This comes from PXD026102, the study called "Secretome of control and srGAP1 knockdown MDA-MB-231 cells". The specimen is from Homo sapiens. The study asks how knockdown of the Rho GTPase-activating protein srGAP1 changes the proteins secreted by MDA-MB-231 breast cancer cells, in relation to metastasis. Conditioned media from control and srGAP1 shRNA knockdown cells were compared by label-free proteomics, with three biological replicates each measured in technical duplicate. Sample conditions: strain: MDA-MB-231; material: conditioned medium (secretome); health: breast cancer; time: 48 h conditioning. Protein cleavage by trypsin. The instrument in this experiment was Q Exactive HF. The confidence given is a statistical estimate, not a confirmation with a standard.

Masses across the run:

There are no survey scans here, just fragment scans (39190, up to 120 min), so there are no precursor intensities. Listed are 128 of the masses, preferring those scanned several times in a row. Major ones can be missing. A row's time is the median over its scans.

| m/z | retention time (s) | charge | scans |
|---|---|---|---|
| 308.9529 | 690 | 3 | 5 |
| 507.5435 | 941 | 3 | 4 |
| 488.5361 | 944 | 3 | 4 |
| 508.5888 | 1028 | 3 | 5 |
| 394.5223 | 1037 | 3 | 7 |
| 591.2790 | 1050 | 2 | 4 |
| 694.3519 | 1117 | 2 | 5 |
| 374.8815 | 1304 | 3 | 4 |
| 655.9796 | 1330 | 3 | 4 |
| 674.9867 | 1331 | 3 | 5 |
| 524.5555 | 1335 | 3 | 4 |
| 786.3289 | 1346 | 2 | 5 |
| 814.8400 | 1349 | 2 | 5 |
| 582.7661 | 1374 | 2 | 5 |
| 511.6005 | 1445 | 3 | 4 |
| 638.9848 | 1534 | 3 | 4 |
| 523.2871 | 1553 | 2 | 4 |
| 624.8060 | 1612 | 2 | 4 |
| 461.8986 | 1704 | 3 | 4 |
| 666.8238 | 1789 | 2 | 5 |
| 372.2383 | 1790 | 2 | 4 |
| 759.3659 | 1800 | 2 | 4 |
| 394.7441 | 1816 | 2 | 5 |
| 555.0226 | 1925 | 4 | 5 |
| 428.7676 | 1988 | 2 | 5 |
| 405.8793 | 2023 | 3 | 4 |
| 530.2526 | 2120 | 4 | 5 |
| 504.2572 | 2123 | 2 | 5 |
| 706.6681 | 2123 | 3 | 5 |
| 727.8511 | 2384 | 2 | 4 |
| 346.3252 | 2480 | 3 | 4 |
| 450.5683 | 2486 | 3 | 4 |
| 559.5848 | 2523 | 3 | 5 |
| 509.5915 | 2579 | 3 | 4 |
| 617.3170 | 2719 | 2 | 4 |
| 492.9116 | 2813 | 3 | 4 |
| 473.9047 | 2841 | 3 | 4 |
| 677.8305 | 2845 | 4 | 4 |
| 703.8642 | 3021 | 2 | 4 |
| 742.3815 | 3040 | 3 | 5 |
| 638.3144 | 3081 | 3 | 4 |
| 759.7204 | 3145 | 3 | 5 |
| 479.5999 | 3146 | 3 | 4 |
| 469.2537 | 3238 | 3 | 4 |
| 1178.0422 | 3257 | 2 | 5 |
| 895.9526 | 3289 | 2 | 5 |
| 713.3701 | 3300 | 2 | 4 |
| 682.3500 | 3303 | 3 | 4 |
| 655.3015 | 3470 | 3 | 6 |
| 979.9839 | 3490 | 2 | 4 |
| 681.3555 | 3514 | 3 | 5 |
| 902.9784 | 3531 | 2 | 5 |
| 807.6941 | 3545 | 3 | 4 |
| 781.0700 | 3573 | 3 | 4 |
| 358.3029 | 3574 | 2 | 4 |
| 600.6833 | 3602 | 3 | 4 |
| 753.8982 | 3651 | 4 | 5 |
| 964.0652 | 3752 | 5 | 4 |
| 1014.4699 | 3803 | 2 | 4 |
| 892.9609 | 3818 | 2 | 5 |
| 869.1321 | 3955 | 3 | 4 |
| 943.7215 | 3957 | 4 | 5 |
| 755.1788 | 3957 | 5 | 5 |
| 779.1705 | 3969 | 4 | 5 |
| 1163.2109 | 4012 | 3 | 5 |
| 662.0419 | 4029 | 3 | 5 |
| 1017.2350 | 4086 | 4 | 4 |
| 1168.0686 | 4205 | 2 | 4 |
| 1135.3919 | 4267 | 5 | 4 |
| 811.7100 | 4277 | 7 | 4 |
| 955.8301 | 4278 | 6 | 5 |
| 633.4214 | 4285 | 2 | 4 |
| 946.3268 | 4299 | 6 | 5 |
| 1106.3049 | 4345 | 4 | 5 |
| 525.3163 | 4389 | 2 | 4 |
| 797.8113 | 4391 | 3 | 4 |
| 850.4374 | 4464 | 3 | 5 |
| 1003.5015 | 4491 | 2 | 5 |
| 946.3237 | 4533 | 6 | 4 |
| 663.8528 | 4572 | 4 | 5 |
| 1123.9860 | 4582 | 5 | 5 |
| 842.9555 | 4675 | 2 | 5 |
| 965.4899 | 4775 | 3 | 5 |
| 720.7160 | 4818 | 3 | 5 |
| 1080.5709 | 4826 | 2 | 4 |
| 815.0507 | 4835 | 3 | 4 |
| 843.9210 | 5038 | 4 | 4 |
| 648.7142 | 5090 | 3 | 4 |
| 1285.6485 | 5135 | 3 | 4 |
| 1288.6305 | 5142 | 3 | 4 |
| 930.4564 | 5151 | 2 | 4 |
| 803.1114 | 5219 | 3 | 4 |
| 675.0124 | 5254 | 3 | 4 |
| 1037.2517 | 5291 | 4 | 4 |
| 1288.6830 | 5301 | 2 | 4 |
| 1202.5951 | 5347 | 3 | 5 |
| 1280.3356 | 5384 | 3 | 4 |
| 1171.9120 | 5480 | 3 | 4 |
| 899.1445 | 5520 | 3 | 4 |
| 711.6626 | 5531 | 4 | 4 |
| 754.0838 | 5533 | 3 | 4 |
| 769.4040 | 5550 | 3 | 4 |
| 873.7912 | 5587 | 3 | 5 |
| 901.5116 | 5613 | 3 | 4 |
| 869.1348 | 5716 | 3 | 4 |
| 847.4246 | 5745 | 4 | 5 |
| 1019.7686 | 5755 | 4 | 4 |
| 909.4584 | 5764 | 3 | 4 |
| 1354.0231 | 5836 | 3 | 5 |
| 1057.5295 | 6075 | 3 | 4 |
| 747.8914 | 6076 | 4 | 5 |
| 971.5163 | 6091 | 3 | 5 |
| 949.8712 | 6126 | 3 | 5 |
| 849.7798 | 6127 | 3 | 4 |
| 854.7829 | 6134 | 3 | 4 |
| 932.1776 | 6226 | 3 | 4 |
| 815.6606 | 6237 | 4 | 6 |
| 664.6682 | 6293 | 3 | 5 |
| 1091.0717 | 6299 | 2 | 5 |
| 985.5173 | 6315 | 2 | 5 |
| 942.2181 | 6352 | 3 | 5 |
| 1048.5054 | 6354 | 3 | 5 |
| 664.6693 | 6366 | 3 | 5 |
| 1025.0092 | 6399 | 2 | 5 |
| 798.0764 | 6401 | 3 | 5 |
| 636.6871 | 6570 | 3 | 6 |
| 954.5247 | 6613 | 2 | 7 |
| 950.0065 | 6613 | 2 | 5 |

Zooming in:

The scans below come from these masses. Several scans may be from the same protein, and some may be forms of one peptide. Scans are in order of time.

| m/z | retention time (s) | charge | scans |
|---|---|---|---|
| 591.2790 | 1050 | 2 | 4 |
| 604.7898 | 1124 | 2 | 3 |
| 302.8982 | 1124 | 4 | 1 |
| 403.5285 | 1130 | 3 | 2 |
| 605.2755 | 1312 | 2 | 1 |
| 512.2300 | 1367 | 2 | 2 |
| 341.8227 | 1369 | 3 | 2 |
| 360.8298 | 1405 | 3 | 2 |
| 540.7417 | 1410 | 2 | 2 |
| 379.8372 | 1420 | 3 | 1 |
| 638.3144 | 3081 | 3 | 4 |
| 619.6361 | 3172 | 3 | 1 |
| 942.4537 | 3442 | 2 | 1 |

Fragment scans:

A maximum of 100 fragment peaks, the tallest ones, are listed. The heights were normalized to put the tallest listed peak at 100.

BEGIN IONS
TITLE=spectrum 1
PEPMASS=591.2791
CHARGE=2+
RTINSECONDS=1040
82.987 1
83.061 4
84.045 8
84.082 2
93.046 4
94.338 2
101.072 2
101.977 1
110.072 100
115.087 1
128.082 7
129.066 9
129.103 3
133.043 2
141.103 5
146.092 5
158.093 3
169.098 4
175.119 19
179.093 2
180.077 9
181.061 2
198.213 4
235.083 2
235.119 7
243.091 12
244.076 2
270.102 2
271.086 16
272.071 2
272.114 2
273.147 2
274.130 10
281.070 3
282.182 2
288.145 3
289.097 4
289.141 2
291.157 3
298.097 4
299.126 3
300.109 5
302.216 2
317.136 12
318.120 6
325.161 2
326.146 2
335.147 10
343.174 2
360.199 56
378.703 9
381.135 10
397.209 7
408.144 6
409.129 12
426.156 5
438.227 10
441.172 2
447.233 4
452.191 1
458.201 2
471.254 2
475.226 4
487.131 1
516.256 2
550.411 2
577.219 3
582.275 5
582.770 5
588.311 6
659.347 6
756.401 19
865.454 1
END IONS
Proposed peptide: QC(cam)HPALDGQR (0.99)
Source protein: Insulin-like growth factor-binding protein 4 (IGFBP4, P22692)
What each peak is: 175.119 = y1, 360.199 = y3, 475.226 = y4, 588.311 = y5, 659.347 = y6, 756.401 = y7, 378.703 = y7^2+, 447.233 = y8^2+, 289.097 = b2, 426.156 = b3, 158.093 = y1-NH3, 343.174 = y3-NH3, 458.201 = y4-NH3, 438.227 = y8-H2O^2+, 271.086 = b2-H2O, 272.071 = b2-NH3, 408.144 = b3-H2O, 409.129 = b3-NH3, 577.219 = b5-NH3, 101.072 = a1, 582.275 = precursor-H2O^2+, 582.770 = precursor-NH3^2+, 141.103 = internal-PA-CO, 169.098 = internal-PA, 235.119 = internal-HP, 270.102 = internal-C(cam)H-CO, 282.182 = internal-PAL, 298.097 = internal-C(cam)H, 397.209 = internal-PALD, 84.045 = Imm-Q-NH3, 110.072 = Imm-H, 133.043 = Imm-C(cam)

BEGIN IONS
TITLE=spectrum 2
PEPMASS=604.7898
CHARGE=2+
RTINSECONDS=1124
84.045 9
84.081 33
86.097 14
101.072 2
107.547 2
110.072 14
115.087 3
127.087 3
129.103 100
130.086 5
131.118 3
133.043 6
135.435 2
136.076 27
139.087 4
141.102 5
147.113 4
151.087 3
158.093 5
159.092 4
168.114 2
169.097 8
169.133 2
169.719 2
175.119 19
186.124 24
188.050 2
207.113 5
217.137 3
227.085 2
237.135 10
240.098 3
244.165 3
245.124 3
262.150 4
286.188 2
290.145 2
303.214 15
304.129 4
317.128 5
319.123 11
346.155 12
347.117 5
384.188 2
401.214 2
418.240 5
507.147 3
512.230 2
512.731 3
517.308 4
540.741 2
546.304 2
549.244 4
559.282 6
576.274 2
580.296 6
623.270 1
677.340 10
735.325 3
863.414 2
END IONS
Proposed peptide: GKC(cam)WC(cam)VDRK (0.99)
Source protein: Insulin-like growth factor-binding protein 4 (IGFBP4, P22692)
What each peak is: 147.113 = y1, 303.214 = y2, 418.240 = y3, 517.308 = y4, 677.340 = y5, 863.414 = y6, 512.230 = y7^2+, 576.274 = y8^2+, 186.124 = b2, 346.155 = b3, 129.103 = y1-H2O, 130.086 = y1-NH3, 286.188 = y2-NH3, 401.214 = y3-NH3, 168.114 = b2-H2O, 169.097 = b2-NH3, 507.147 = internal-C(cam)WC(cam), 84.081 = Imm-K-NH3, 133.043 = Imm-C(cam), 159.092 = Imm-W

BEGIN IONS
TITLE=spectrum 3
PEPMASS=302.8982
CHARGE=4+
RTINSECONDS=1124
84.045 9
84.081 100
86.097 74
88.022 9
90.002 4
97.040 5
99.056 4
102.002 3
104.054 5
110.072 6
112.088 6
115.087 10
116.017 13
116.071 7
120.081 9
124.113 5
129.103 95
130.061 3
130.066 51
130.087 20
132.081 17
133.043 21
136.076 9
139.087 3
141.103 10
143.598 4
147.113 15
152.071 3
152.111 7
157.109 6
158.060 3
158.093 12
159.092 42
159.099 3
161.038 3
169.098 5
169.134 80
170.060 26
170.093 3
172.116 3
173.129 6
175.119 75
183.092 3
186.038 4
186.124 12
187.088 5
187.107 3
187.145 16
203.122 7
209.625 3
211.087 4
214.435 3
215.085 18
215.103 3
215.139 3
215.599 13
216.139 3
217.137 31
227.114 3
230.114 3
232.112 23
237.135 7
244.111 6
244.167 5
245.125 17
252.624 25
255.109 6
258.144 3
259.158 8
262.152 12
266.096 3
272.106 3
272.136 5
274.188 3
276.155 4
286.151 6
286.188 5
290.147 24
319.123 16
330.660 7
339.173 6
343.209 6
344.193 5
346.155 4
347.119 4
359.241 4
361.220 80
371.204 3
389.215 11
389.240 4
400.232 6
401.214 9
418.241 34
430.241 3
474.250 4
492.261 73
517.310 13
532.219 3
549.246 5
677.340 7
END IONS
The same neutral mass as scan 2, at another charge and at about the same time. The peaks in common include that scan's b2, b3, y1, y3, y4 and y5.
Proposed peptide: GKC(cam)WC(cam)VDRK (0.90)
Source protein: Insulin-like growth factor-binding protein 4 (IGFBP4, P22692)
What each peak is: 147.113 = y1, 152.111 = y2^2+, 418.241 = y3, 209.625 = y3^2+, 517.310 = y4, 259.158 = y4^2+, 677.340 = y5, 339.173 = y5^2+, 186.124 = b2, 346.155 = b3, 129.103 = y1-H2O, 130.087 = y1-NH3, 286.188 = y2-NH3, 143.598 = y2-NH3^2+, 400.232 = y3-H2O, 401.214 = y3-NH3, 330.660 = y5-NH3^2+, 169.098 = b2-NH3, 84.081 = Imm-K-NH3, 112.088 = Imm-R-NH3, 133.043 = Imm-C(cam), 159.092 = Imm-W

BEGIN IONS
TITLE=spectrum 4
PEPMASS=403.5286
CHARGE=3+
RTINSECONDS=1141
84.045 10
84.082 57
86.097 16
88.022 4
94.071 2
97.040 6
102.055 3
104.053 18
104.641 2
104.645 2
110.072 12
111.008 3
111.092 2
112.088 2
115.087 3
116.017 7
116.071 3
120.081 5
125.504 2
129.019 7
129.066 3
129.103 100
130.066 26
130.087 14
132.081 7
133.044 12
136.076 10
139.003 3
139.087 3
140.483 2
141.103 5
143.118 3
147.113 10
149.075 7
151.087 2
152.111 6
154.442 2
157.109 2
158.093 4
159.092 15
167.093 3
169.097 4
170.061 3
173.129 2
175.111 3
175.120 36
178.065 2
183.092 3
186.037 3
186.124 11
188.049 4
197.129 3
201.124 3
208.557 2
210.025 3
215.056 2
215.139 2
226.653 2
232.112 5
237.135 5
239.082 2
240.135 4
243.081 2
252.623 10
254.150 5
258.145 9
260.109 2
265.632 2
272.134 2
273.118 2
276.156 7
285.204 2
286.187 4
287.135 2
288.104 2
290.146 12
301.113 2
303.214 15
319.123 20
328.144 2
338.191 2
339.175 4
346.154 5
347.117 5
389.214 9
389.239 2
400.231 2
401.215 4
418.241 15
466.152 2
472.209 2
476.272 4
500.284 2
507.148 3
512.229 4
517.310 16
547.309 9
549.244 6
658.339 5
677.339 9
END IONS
Same neutral mass as scan 3, in a different charge state and at about the same time. Recurring here: that scan's b2, b3, y1, y2^2+, y3, y4, y5 and y5^2+.
Proposed peptide: GKC(cam)WC(cam)VDRK (0.99)
Source protein: Insulin-like growth factor-binding protein 4 (IGFBP4, P22692)
What each peak is: 147.113 = y1, 303.214 = y2, 152.111 = y2^2+, 418.241 = y3, 517.310 = y4, 677.339 = y5, 339.175 = y5^2+, 512.229 = y7^2+, 186.124 = b2, 346.154 = b3, 129.103 = y1-H2O, 130.087 = y1-NH3, 285.204 = y2-H2O, 286.187 = y2-NH3, 400.231 = y3-H2O, 401.215 = y3-NH3, 500.284 = y4-NH3, 169.097 = b2-NH3, 328.144 = b3-H2O, 84.082 = Imm-K-NH3, 112.088 = Imm-R-NH3, 133.044 = Imm-C(cam), 159.092 = Imm-W

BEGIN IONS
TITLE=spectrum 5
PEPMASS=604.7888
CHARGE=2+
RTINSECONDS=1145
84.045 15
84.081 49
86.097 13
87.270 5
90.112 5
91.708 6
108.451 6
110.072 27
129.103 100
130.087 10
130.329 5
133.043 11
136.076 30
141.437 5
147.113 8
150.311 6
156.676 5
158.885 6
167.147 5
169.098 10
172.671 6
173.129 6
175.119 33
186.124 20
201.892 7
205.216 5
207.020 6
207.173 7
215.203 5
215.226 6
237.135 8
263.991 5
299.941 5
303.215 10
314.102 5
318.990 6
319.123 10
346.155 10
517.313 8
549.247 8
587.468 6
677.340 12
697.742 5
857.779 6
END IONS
Same neutral mass as scan 3, at another charge and at about the same time. Shared peaks include that scan's b2, b3, y1, y4 and y5.
Proposed peptide: GKC(cam)WC(cam)VDRK (0.99)
Source protein: Insulin-like growth factor-binding protein 4 (IGFBP4, P22692)
What each peak is: 147.113 = y1, 303.215 = y2, 517.313 = y4, 677.340 = y5, 186.124 = b2, 346.155 = b3, 129.103 = y1-H2O, 130.087 = y1-NH3, 169.098 = b2-NH3, 84.081 = Imm-K-NH3, 133.043 = Imm-C(cam)

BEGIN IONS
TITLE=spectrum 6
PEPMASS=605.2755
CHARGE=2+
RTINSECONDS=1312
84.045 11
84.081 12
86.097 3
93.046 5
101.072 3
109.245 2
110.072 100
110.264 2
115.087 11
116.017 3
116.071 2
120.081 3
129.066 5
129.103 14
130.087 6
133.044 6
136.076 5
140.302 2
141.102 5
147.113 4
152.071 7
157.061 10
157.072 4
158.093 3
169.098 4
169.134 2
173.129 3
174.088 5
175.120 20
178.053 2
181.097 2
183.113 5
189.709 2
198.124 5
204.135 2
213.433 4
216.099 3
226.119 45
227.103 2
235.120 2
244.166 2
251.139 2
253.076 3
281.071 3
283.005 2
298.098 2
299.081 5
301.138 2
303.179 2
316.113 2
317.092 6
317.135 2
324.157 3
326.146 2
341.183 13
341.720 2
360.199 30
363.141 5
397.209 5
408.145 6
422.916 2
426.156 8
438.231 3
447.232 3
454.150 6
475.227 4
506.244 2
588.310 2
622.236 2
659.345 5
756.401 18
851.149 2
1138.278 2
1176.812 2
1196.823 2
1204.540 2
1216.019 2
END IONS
Compared with scan 1, the neutral mass is about 27.99 Da heavier. The peaks in common include scan 1's y1, y3, y4, y5, y6, y7 and y8^2+. Moved by the same mass: scan 1's b2 to 317.092, b3 to 454.150.
Proposed peptide: (fo)-QC(cam)HPALDGQR (0.90)
Source protein: Insulin-like growth factor-binding protein 4 (IGFBP4, P22692)
What each peak is: 175.120 = y1, 303.179 = y2, 360.199 = y3, 475.227 = y4, 588.310 = y5, 659.345 = y6, 756.401 = y7, 447.232 = y8^2+, 157.061 = b1, 317.092 = b2, 454.150 = b3, 622.236 = b5, 158.093 = y1-NH3, 438.231 = y8-H2O^2+, 299.081 = b2-H2O, 129.066 = a1, 426.156 = a3, 141.102 = internal-PA-CO, 169.098 = internal-PA, 235.120 = internal-HP, 298.098 = internal-C(cam)H, 397.209 = internal-PALD, 84.045 = Imm-Q-NH3, 86.097 = Imm-L/I, 101.072 = Imm-Q, 110.072 = Imm-H, 133.044 = Imm-C(cam)

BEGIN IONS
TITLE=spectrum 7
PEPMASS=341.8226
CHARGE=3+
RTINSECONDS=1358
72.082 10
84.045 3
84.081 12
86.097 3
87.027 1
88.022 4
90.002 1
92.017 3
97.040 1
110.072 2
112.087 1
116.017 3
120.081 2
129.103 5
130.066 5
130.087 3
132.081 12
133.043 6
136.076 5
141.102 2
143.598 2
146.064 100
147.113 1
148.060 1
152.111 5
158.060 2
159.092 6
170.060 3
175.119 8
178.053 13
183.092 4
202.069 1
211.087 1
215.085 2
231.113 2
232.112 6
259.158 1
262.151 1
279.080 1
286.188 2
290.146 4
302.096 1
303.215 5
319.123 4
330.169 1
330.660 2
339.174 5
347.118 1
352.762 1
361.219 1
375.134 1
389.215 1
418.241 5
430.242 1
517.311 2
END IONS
Relative to scan 5, the neutral mass is about 185.12 Da lighter. Recurring here: that scan's y1, y2 and y4.
Proposed peptide: C(cam)WC(cam)VDRK (0.99)
Source protein: Insulin-like growth factor-binding protein 4 (IGFBP4, P22692)
What each peak is: 147.113 = y1, 303.215 = y2, 152.111 = y2^2+, 418.241 = y3, 517.311 = y4, 259.158 = y4^2+, 339.174 = y5^2+, 347.118 = b2, 129.103 = y1-H2O, 130.087 = y1-NH3, 286.188 = y2-NH3, 143.598 = y2-NH3^2+, 330.169 = y5-H2O^2+, 330.660 = y5-NH3^2+, 133.043 = a1, 319.123 = a2, 375.134 = internal-C(cam)VD, 72.082 = Imm-V, 84.081 = Imm-K-NH3, 112.087 = Imm-R-NH3, 159.092 = Imm-W

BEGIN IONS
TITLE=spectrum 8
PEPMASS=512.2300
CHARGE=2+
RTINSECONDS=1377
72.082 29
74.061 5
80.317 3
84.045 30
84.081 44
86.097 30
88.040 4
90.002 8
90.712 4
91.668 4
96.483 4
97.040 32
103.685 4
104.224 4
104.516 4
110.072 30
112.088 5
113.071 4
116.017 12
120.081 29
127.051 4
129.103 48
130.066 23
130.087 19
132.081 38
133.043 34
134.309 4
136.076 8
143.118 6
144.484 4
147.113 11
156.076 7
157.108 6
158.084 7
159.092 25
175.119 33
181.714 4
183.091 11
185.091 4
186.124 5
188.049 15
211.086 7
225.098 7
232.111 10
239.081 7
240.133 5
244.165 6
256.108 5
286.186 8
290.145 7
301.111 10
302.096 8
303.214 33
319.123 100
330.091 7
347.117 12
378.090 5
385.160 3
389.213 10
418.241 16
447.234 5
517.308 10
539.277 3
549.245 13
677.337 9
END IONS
The same neutral mass as scan 7, in a different charge state and at about the same time. Recurring here: that scan's b2, y1, y2, y3 and y4.
Proposed peptide: C(cam)WC(cam)VDRK (0.99)
Source protein: Insulin-like growth factor-binding protein 4 (IGFBP4, P22692)
What each peak is: 147.113 = y1, 303.214 = y2, 418.241 = y3, 517.308 = y4, 677.337 = y5, 347.117 = b2, 129.103 = y1-H2O, 130.087 = y1-NH3, 286.186 = y2-NH3, 133.043 = a1, 319.123 = a2, 72.082 = Imm-V, 84.081 = Imm-K-NH3, 88.040 = Imm-D, 112.088 = Imm-R-NH3, 159.092 = Imm-W

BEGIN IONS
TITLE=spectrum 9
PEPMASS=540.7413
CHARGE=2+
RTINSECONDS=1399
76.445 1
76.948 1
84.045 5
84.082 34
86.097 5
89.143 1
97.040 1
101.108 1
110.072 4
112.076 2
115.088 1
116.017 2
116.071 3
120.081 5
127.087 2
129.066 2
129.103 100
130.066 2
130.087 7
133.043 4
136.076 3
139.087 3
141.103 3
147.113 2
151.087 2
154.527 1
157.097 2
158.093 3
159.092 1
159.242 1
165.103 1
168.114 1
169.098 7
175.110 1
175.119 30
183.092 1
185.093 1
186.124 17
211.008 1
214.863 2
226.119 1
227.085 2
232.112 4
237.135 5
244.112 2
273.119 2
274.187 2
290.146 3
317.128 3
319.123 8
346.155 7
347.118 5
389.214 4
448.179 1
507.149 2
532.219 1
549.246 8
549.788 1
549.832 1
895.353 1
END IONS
Against scan 5, this peptide measures about 128.10 Da lighter. Shared peaks include that scan's b2 and b3. Shifted by that mass: scan 5's y2 to 175.119 (y1 here), y4 to 389.214 (y3 here), y5 to 549.246 (y4 here).
Proposed peptide: GKC(cam)WC(cam)VDR (0.99)
Source protein: Insulin-like growth factor-binding protein 4 (IGFBP4, P22692)
What each peak is: 175.119 = y1, 290.146 = y2, 389.214 = y3, 549.246 = y4, 895.353 = y6, 448.179 = y6^2+, 186.124 = b2, 346.155 = b3, 158.093 = y1-NH3, 273.119 = y2-NH3, 168.114 = b2-H2O, 169.098 = b2-NH3, 507.149 = internal-C(cam)WC(cam), 84.082 = Imm-K-NH3, 101.108 = Imm-K, 133.043 = Imm-C(cam), 159.092 = Imm-W

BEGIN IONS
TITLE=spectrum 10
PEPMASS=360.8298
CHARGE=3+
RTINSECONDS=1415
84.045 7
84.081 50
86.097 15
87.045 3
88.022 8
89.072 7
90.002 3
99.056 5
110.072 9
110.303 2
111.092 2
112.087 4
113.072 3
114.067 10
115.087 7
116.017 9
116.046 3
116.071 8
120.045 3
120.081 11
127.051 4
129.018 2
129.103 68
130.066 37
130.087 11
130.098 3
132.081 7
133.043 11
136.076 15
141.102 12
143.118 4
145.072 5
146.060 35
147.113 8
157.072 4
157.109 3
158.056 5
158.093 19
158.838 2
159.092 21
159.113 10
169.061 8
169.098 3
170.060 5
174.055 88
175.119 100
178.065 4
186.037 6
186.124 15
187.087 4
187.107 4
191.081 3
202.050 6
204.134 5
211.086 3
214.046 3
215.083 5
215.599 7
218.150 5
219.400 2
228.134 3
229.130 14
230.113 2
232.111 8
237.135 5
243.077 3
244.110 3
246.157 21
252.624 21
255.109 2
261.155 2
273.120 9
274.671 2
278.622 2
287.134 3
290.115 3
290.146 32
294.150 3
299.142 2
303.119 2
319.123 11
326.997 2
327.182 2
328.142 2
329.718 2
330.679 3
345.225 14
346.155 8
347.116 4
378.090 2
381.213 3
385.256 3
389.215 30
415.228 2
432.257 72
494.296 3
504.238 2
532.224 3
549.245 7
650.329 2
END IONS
The same neutral mass as scan 9, in a different charge state and at about the same time. Shared peaks include scan 9's b2, b3, y1, y2, y3 and y4.
Proposed peptide: GKC(cam)WC(cam)VDR (0.99)
Source protein: Insulin-like growth factor-binding protein 4 (IGFBP4, P22692)
What each peak is: 175.119 = y1, 290.146 = y2, 389.215 = y3, 549.245 = y4, 186.124 = b2, 346.155 = b3, 157.109 = y1-H2O, 158.093 = y1-NH3, 273.120 = y2-NH3, 169.098 = b2-NH3, 328.142 = b3-H2O, 84.081 = Imm-K-NH3, 112.087 = Imm-R-NH3, 133.043 = Imm-C(cam), 159.092 = Imm-W

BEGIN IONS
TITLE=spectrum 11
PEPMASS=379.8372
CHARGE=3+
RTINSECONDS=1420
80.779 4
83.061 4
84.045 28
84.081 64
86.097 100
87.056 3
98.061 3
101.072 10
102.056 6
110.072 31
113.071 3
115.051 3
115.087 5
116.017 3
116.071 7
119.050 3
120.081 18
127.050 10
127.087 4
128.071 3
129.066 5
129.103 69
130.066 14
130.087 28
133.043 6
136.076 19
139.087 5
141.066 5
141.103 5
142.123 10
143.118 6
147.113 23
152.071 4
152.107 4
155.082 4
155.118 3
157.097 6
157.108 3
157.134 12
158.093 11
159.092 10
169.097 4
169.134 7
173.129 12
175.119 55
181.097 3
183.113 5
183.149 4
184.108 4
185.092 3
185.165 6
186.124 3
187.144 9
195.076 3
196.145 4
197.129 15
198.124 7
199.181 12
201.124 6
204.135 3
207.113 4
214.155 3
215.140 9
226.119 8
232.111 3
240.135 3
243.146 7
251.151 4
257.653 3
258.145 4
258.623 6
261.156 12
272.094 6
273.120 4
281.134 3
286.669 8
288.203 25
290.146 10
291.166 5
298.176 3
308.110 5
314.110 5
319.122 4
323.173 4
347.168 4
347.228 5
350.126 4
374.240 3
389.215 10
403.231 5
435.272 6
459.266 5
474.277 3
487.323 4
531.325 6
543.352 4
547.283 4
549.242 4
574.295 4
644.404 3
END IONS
Proposed peptide: (cam)-GKC(cam)WC(cam)VDR (0.20); GK(cam)C(cam)WC(cam)VDR (0.15)
Source protein: Insulin-like growth factor-binding protein 4 (IGFBP4, P22692), if the peptide is right
What each peak is (first sequence): 175.119 = y1, 290.146 = y2, 389.215 = y3, 549.242 = y4, 115.051 = b1, 243.146 = b2, 157.108 = y1-H2O, 158.093 = y1-NH3, 273.120 = y2-NH3, 226.119 = b2-NH3, 113.071 = b2-H2O^2+, 87.056 = a1, 84.081 = Imm-K-NH3, 133.043 = Imm-C(cam), 159.092 = Imm-W

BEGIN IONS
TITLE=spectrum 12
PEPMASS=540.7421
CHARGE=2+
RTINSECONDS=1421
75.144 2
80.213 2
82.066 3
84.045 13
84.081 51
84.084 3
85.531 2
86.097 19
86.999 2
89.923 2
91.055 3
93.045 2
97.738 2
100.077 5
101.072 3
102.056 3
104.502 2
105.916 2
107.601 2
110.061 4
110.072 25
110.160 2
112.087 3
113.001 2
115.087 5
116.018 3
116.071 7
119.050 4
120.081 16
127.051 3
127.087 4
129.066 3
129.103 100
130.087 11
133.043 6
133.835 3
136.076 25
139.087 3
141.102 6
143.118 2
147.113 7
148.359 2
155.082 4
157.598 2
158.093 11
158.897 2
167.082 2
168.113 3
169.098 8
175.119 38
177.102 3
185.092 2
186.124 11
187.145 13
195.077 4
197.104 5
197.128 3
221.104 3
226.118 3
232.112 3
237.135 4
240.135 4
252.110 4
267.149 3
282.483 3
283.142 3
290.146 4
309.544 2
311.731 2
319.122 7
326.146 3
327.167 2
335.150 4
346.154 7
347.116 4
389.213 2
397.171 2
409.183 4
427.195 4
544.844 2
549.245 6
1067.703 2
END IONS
Same precursor as scan 9 and at about the same time. Recurring here: scan 9's b2, b3, y1, y2, y3 and y4.
Proposed peptide: GKC(cam)WC(cam)VDR (0.98)
Source protein: Insulin-like growth factor-binding protein 4 (IGFBP4, P22692)
What each peak is: 175.119 = y1, 290.146 = y2, 389.213 = y3, 549.245 = y4, 186.124 = b2, 346.154 = b3, 158.093 = y1-NH3, 168.113 = b2-H2O, 169.098 = b2-NH3, 84.081 = Imm-K-NH3, 112.087 = Imm-R-NH3, 133.043 = Imm-C(cam)

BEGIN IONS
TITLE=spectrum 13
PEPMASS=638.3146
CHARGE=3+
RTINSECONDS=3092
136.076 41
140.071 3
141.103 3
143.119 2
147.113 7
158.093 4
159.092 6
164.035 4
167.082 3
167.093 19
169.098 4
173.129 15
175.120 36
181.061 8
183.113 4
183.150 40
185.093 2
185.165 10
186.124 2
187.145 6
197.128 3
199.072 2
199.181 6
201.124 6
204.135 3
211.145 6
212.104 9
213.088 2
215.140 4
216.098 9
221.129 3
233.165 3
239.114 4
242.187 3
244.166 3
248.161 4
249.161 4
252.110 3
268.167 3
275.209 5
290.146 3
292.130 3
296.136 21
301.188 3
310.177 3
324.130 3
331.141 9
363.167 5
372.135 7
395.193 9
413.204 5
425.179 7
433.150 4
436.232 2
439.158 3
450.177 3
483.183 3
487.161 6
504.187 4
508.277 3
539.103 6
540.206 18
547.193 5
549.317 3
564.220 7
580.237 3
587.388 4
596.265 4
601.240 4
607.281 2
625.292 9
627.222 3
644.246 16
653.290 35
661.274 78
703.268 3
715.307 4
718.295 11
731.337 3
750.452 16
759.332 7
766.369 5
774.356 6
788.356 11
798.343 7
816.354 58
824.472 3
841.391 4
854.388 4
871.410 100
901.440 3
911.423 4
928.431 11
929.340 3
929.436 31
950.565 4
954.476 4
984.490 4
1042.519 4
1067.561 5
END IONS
Proposed peptide: (cam)-THEDLYIIPIPNC(cam)DR (0.40); TH(cam)EDLYIIPIPNC(cam)DR (0.30)
Source protein: Insulin-like growth factor-binding protein 4 (IGFBP4, P22692), if the peptide is right
What each peak is (first sequence): 175.120 = y1, 290.146 = y2, 450.177 = y3, 564.220 = y4, 661.274 = y5, 331.141 = y5^2+, 774.356 = y6, 871.410 = y7, 984.490 = y8, 296.136 = b2, 425.179 = b3, 540.206 = b4, 653.290 = b5, 816.354 = b6, 929.436 = b7, 1042.519 = b8, 158.093 = y1-NH3, 433.150 = y3-NH3, 547.193 = y4-NH3, 644.246 = y5-NH3, 854.388 = y7-NH3, 798.343 = b6-H2O, 911.423 = b7-H2O, 625.292 = a5, 788.356 = a6, 901.440 = a7, 183.150 = internal-IP-CO, 211.145 = internal-IP, 212.104 = internal-PN, 372.135 = internal-PNC(cam), 487.161 = internal-PNC(cam)D, 136.076 = Imm-Y

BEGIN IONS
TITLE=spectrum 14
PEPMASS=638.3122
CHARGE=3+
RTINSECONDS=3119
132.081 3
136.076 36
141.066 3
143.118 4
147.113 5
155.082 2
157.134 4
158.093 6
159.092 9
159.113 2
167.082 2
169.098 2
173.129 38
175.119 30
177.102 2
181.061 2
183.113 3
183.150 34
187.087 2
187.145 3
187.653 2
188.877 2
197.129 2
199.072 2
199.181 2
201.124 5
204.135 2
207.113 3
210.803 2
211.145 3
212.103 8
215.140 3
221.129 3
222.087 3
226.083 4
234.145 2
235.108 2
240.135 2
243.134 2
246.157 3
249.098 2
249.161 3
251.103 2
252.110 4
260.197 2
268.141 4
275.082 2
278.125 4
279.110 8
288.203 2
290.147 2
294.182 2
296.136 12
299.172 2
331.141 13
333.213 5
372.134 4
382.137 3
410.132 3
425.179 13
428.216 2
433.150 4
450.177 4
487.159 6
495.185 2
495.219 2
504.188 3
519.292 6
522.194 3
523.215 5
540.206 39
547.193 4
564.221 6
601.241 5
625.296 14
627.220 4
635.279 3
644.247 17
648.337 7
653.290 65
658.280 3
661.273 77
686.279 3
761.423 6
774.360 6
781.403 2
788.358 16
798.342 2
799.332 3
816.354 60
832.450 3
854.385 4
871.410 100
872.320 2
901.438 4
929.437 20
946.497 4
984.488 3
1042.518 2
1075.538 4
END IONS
Proposed peptide: (cam)-THEDLYIIPIPNC(cam)DR (0.70)
Source protein: Insulin-like growth factor-binding protein 4 (IGFBP4, P22692), if the peptide is right
What each peak is: 175.119 = y1, 290.147 = y2, 450.177 = y3, 564.221 = y4, 661.273 = y5, 331.141 = y5^2+, 774.360 = y6, 871.410 = y7, 984.488 = y8, 296.136 = b2, 425.179 = b3, 540.206 = b4, 653.290 = b5, 816.354 = b6, 929.437 = b7, 1042.518 = b8, 158.093 = y1-NH3, 433.150 = y3-NH3, 547.193 = y4-NH3, 644.247 = y5-NH3, 854.385 = y7-NH3, 278.125 = b2-H2O, 522.194 = b4-H2O, 635.279 = b5-H2O, 798.342 = b6-H2O, 268.141 = a2, 625.296 = a5, 788.358 = a6, 901.438 = a7, 183.150 = internal-IP-CO, 211.145 = internal-IP, 212.103 = internal-PN, 275.082 = internal-NC(cam), 372.134 = internal-PNC(cam), 382.137 = internal-HED, 487.159 = internal-PNC(cam)D, 495.219 = internal-HEDL, 136.076 = Imm-Y

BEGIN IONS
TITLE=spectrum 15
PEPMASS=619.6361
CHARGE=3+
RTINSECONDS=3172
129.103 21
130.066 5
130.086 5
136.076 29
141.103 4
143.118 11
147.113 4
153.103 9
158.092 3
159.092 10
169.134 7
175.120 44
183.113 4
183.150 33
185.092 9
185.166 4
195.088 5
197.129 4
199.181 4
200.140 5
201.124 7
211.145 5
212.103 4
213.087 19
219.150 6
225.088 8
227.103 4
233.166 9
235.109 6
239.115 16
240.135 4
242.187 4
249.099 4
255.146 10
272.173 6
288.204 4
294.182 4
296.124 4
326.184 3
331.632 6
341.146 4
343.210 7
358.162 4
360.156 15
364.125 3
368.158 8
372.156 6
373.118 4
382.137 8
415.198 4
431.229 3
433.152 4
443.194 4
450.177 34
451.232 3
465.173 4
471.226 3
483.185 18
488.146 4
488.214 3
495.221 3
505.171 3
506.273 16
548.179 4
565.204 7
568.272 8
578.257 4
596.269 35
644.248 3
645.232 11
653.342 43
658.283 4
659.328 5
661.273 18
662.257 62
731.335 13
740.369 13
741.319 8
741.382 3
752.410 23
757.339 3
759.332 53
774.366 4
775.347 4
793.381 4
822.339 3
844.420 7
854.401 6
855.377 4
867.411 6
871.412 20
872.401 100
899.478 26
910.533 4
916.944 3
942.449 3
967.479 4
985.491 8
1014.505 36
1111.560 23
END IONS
Proposed peptide: THEDLYIIPIPN(deam)C(cam)DR (0.99)
Source protein: Insulin-like growth factor-binding protein 4 (IGFBP4, P22692)
What each peak is: 175.120 = y1, 450.177 = y3, 565.204 = y4, 662.257 = y5, 331.632 = y5^2+, 775.347 = y6, 239.115 = b2, 368.158 = b3, 483.185 = b4, 596.269 = b5, 759.332 = b6, 158.092 = y1-NH3, 433.152 = y3-NH3, 548.179 = y4-NH3, 644.248 = y5-H2O, 645.232 = y5-NH3, 465.173 = b4-H2O, 578.257 = b5-H2O, 741.319 = b6-H2O, 854.401 = b7-H2O, 568.272 = a5, 731.335 = a6, 183.150 = internal-IP-CO, 185.092 = internal-PN(deam)-CO, 211.145 = internal-IP, 213.087 = internal-PN(deam), 358.162 = internal-EDL, 364.125 = internal-HED-H2O, 373.118 = internal-PN(deam)C(cam), 382.137 = internal-HED, 488.146 = internal-PN(deam)C(cam)D, 495.221 = internal-HEDL, 136.076 = Imm-Y

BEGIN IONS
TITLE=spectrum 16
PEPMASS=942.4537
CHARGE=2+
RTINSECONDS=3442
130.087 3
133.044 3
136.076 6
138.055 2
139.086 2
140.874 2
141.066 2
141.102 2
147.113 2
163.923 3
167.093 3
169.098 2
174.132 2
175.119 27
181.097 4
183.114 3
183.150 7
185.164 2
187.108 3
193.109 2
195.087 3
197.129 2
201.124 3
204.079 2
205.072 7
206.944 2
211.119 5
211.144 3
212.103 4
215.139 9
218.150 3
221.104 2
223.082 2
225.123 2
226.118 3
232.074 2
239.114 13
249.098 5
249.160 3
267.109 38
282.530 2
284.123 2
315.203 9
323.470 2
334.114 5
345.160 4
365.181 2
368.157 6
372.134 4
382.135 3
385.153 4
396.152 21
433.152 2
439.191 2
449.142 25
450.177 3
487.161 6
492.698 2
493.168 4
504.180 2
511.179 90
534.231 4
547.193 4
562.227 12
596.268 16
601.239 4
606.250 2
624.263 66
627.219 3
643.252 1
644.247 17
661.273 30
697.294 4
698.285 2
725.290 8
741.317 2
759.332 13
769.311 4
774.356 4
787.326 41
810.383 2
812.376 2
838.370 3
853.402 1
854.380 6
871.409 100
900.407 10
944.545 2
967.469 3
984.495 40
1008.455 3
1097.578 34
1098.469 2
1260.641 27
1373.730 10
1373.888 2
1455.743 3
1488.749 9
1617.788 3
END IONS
Proposed peptide: (fo)-THEDLYIIPIPNC(cam)DR (0.90)
Source protein: Insulin-like growth factor-binding protein 4 (IGFBP4, P22692)
What each peak is: 175.119 = y1, 450.177 = y3, 661.273 = y5, 774.356 = y6, 871.409 = y7, 984.495 = y8, 1097.578 = y9, 1260.641 = y10, 1373.730 = y11, 1488.749 = y12, 1617.788 = y13, 267.109 = b2, 396.152 = b3, 511.179 = b4, 624.263 = b5, 787.326 = b6, 900.407 = b7, 433.152 = y3-NH3, 547.193 = y4-NH3, 644.247 = y5-NH3, 853.402 = y7-H2O, 854.380 = y7-NH3, 967.469 = y8-NH3, 249.098 = b2-H2O, 493.168 = b4-H2O, 606.250 = b5-H2O, 769.311 = b6-H2O, 239.114 = a2, 368.157 = a3, 596.268 = a5, 759.332 = a6, 183.150 = internal-IP-CO, 211.144 = internal-IP, 212.103 = internal-PN, 372.134 = internal-PNC(cam), 382.135 = internal-HED, 487.161 = internal-PNC(cam)D, 697.294 = internal-PIPNC(cam)D, 133.044 = Imm-C(cam), 136.076 = Imm-Y

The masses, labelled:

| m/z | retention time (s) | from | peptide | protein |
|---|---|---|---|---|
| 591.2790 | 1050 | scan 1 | QC(cam)HPALDGQR | IGFBP4 |
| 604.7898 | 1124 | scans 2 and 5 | GKC(cam)WC(cam)VDRK | IGFBP4 |
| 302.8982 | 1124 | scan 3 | GKC(cam)WC(cam)VDRK | IGFBP4 |
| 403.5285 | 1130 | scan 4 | GKC(cam)WC(cam)VDRK | IGFBP4 |
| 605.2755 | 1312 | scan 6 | (fo)-QC(cam)HPALDGQR | IGFBP4 |
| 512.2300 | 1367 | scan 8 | C(cam)WC(cam)VDRK | IGFBP4 |
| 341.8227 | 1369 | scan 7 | C(cam)WC(cam)VDRK | IGFBP4 |
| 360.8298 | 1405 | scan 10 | GKC(cam)WC(cam)VDR | IGFBP4 |
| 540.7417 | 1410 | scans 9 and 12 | GKC(cam)WC(cam)VDR | IGFBP4 |
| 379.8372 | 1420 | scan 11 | (cam)-GKC(cam)WC(cam)VDR (only a guess) | IGFBP4, if the peptide is right |
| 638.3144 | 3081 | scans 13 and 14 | (cam)-THEDLYIIPIPNC(cam)DR (uncertain) | IGFBP4, if the peptide is right |
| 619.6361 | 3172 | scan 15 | THEDLYIIPIPN(deam)C(cam)DR | IGFBP4 |
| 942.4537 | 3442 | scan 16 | (fo)-THEDLYIIPIPNC(cam)DR | IGFBP4 |

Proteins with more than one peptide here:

- Scans 1, 2, 3, 4, 5, 6, 7, 8, 9, 10, 12, 15 and 16: 5 peptides of Insulin-like growth factor-binding protein 4 (IGFBP4, P22692). These scans cover residues 192-206 and 214-232 of its 258 residues. Scans 11, 13 and 14 may belong here too.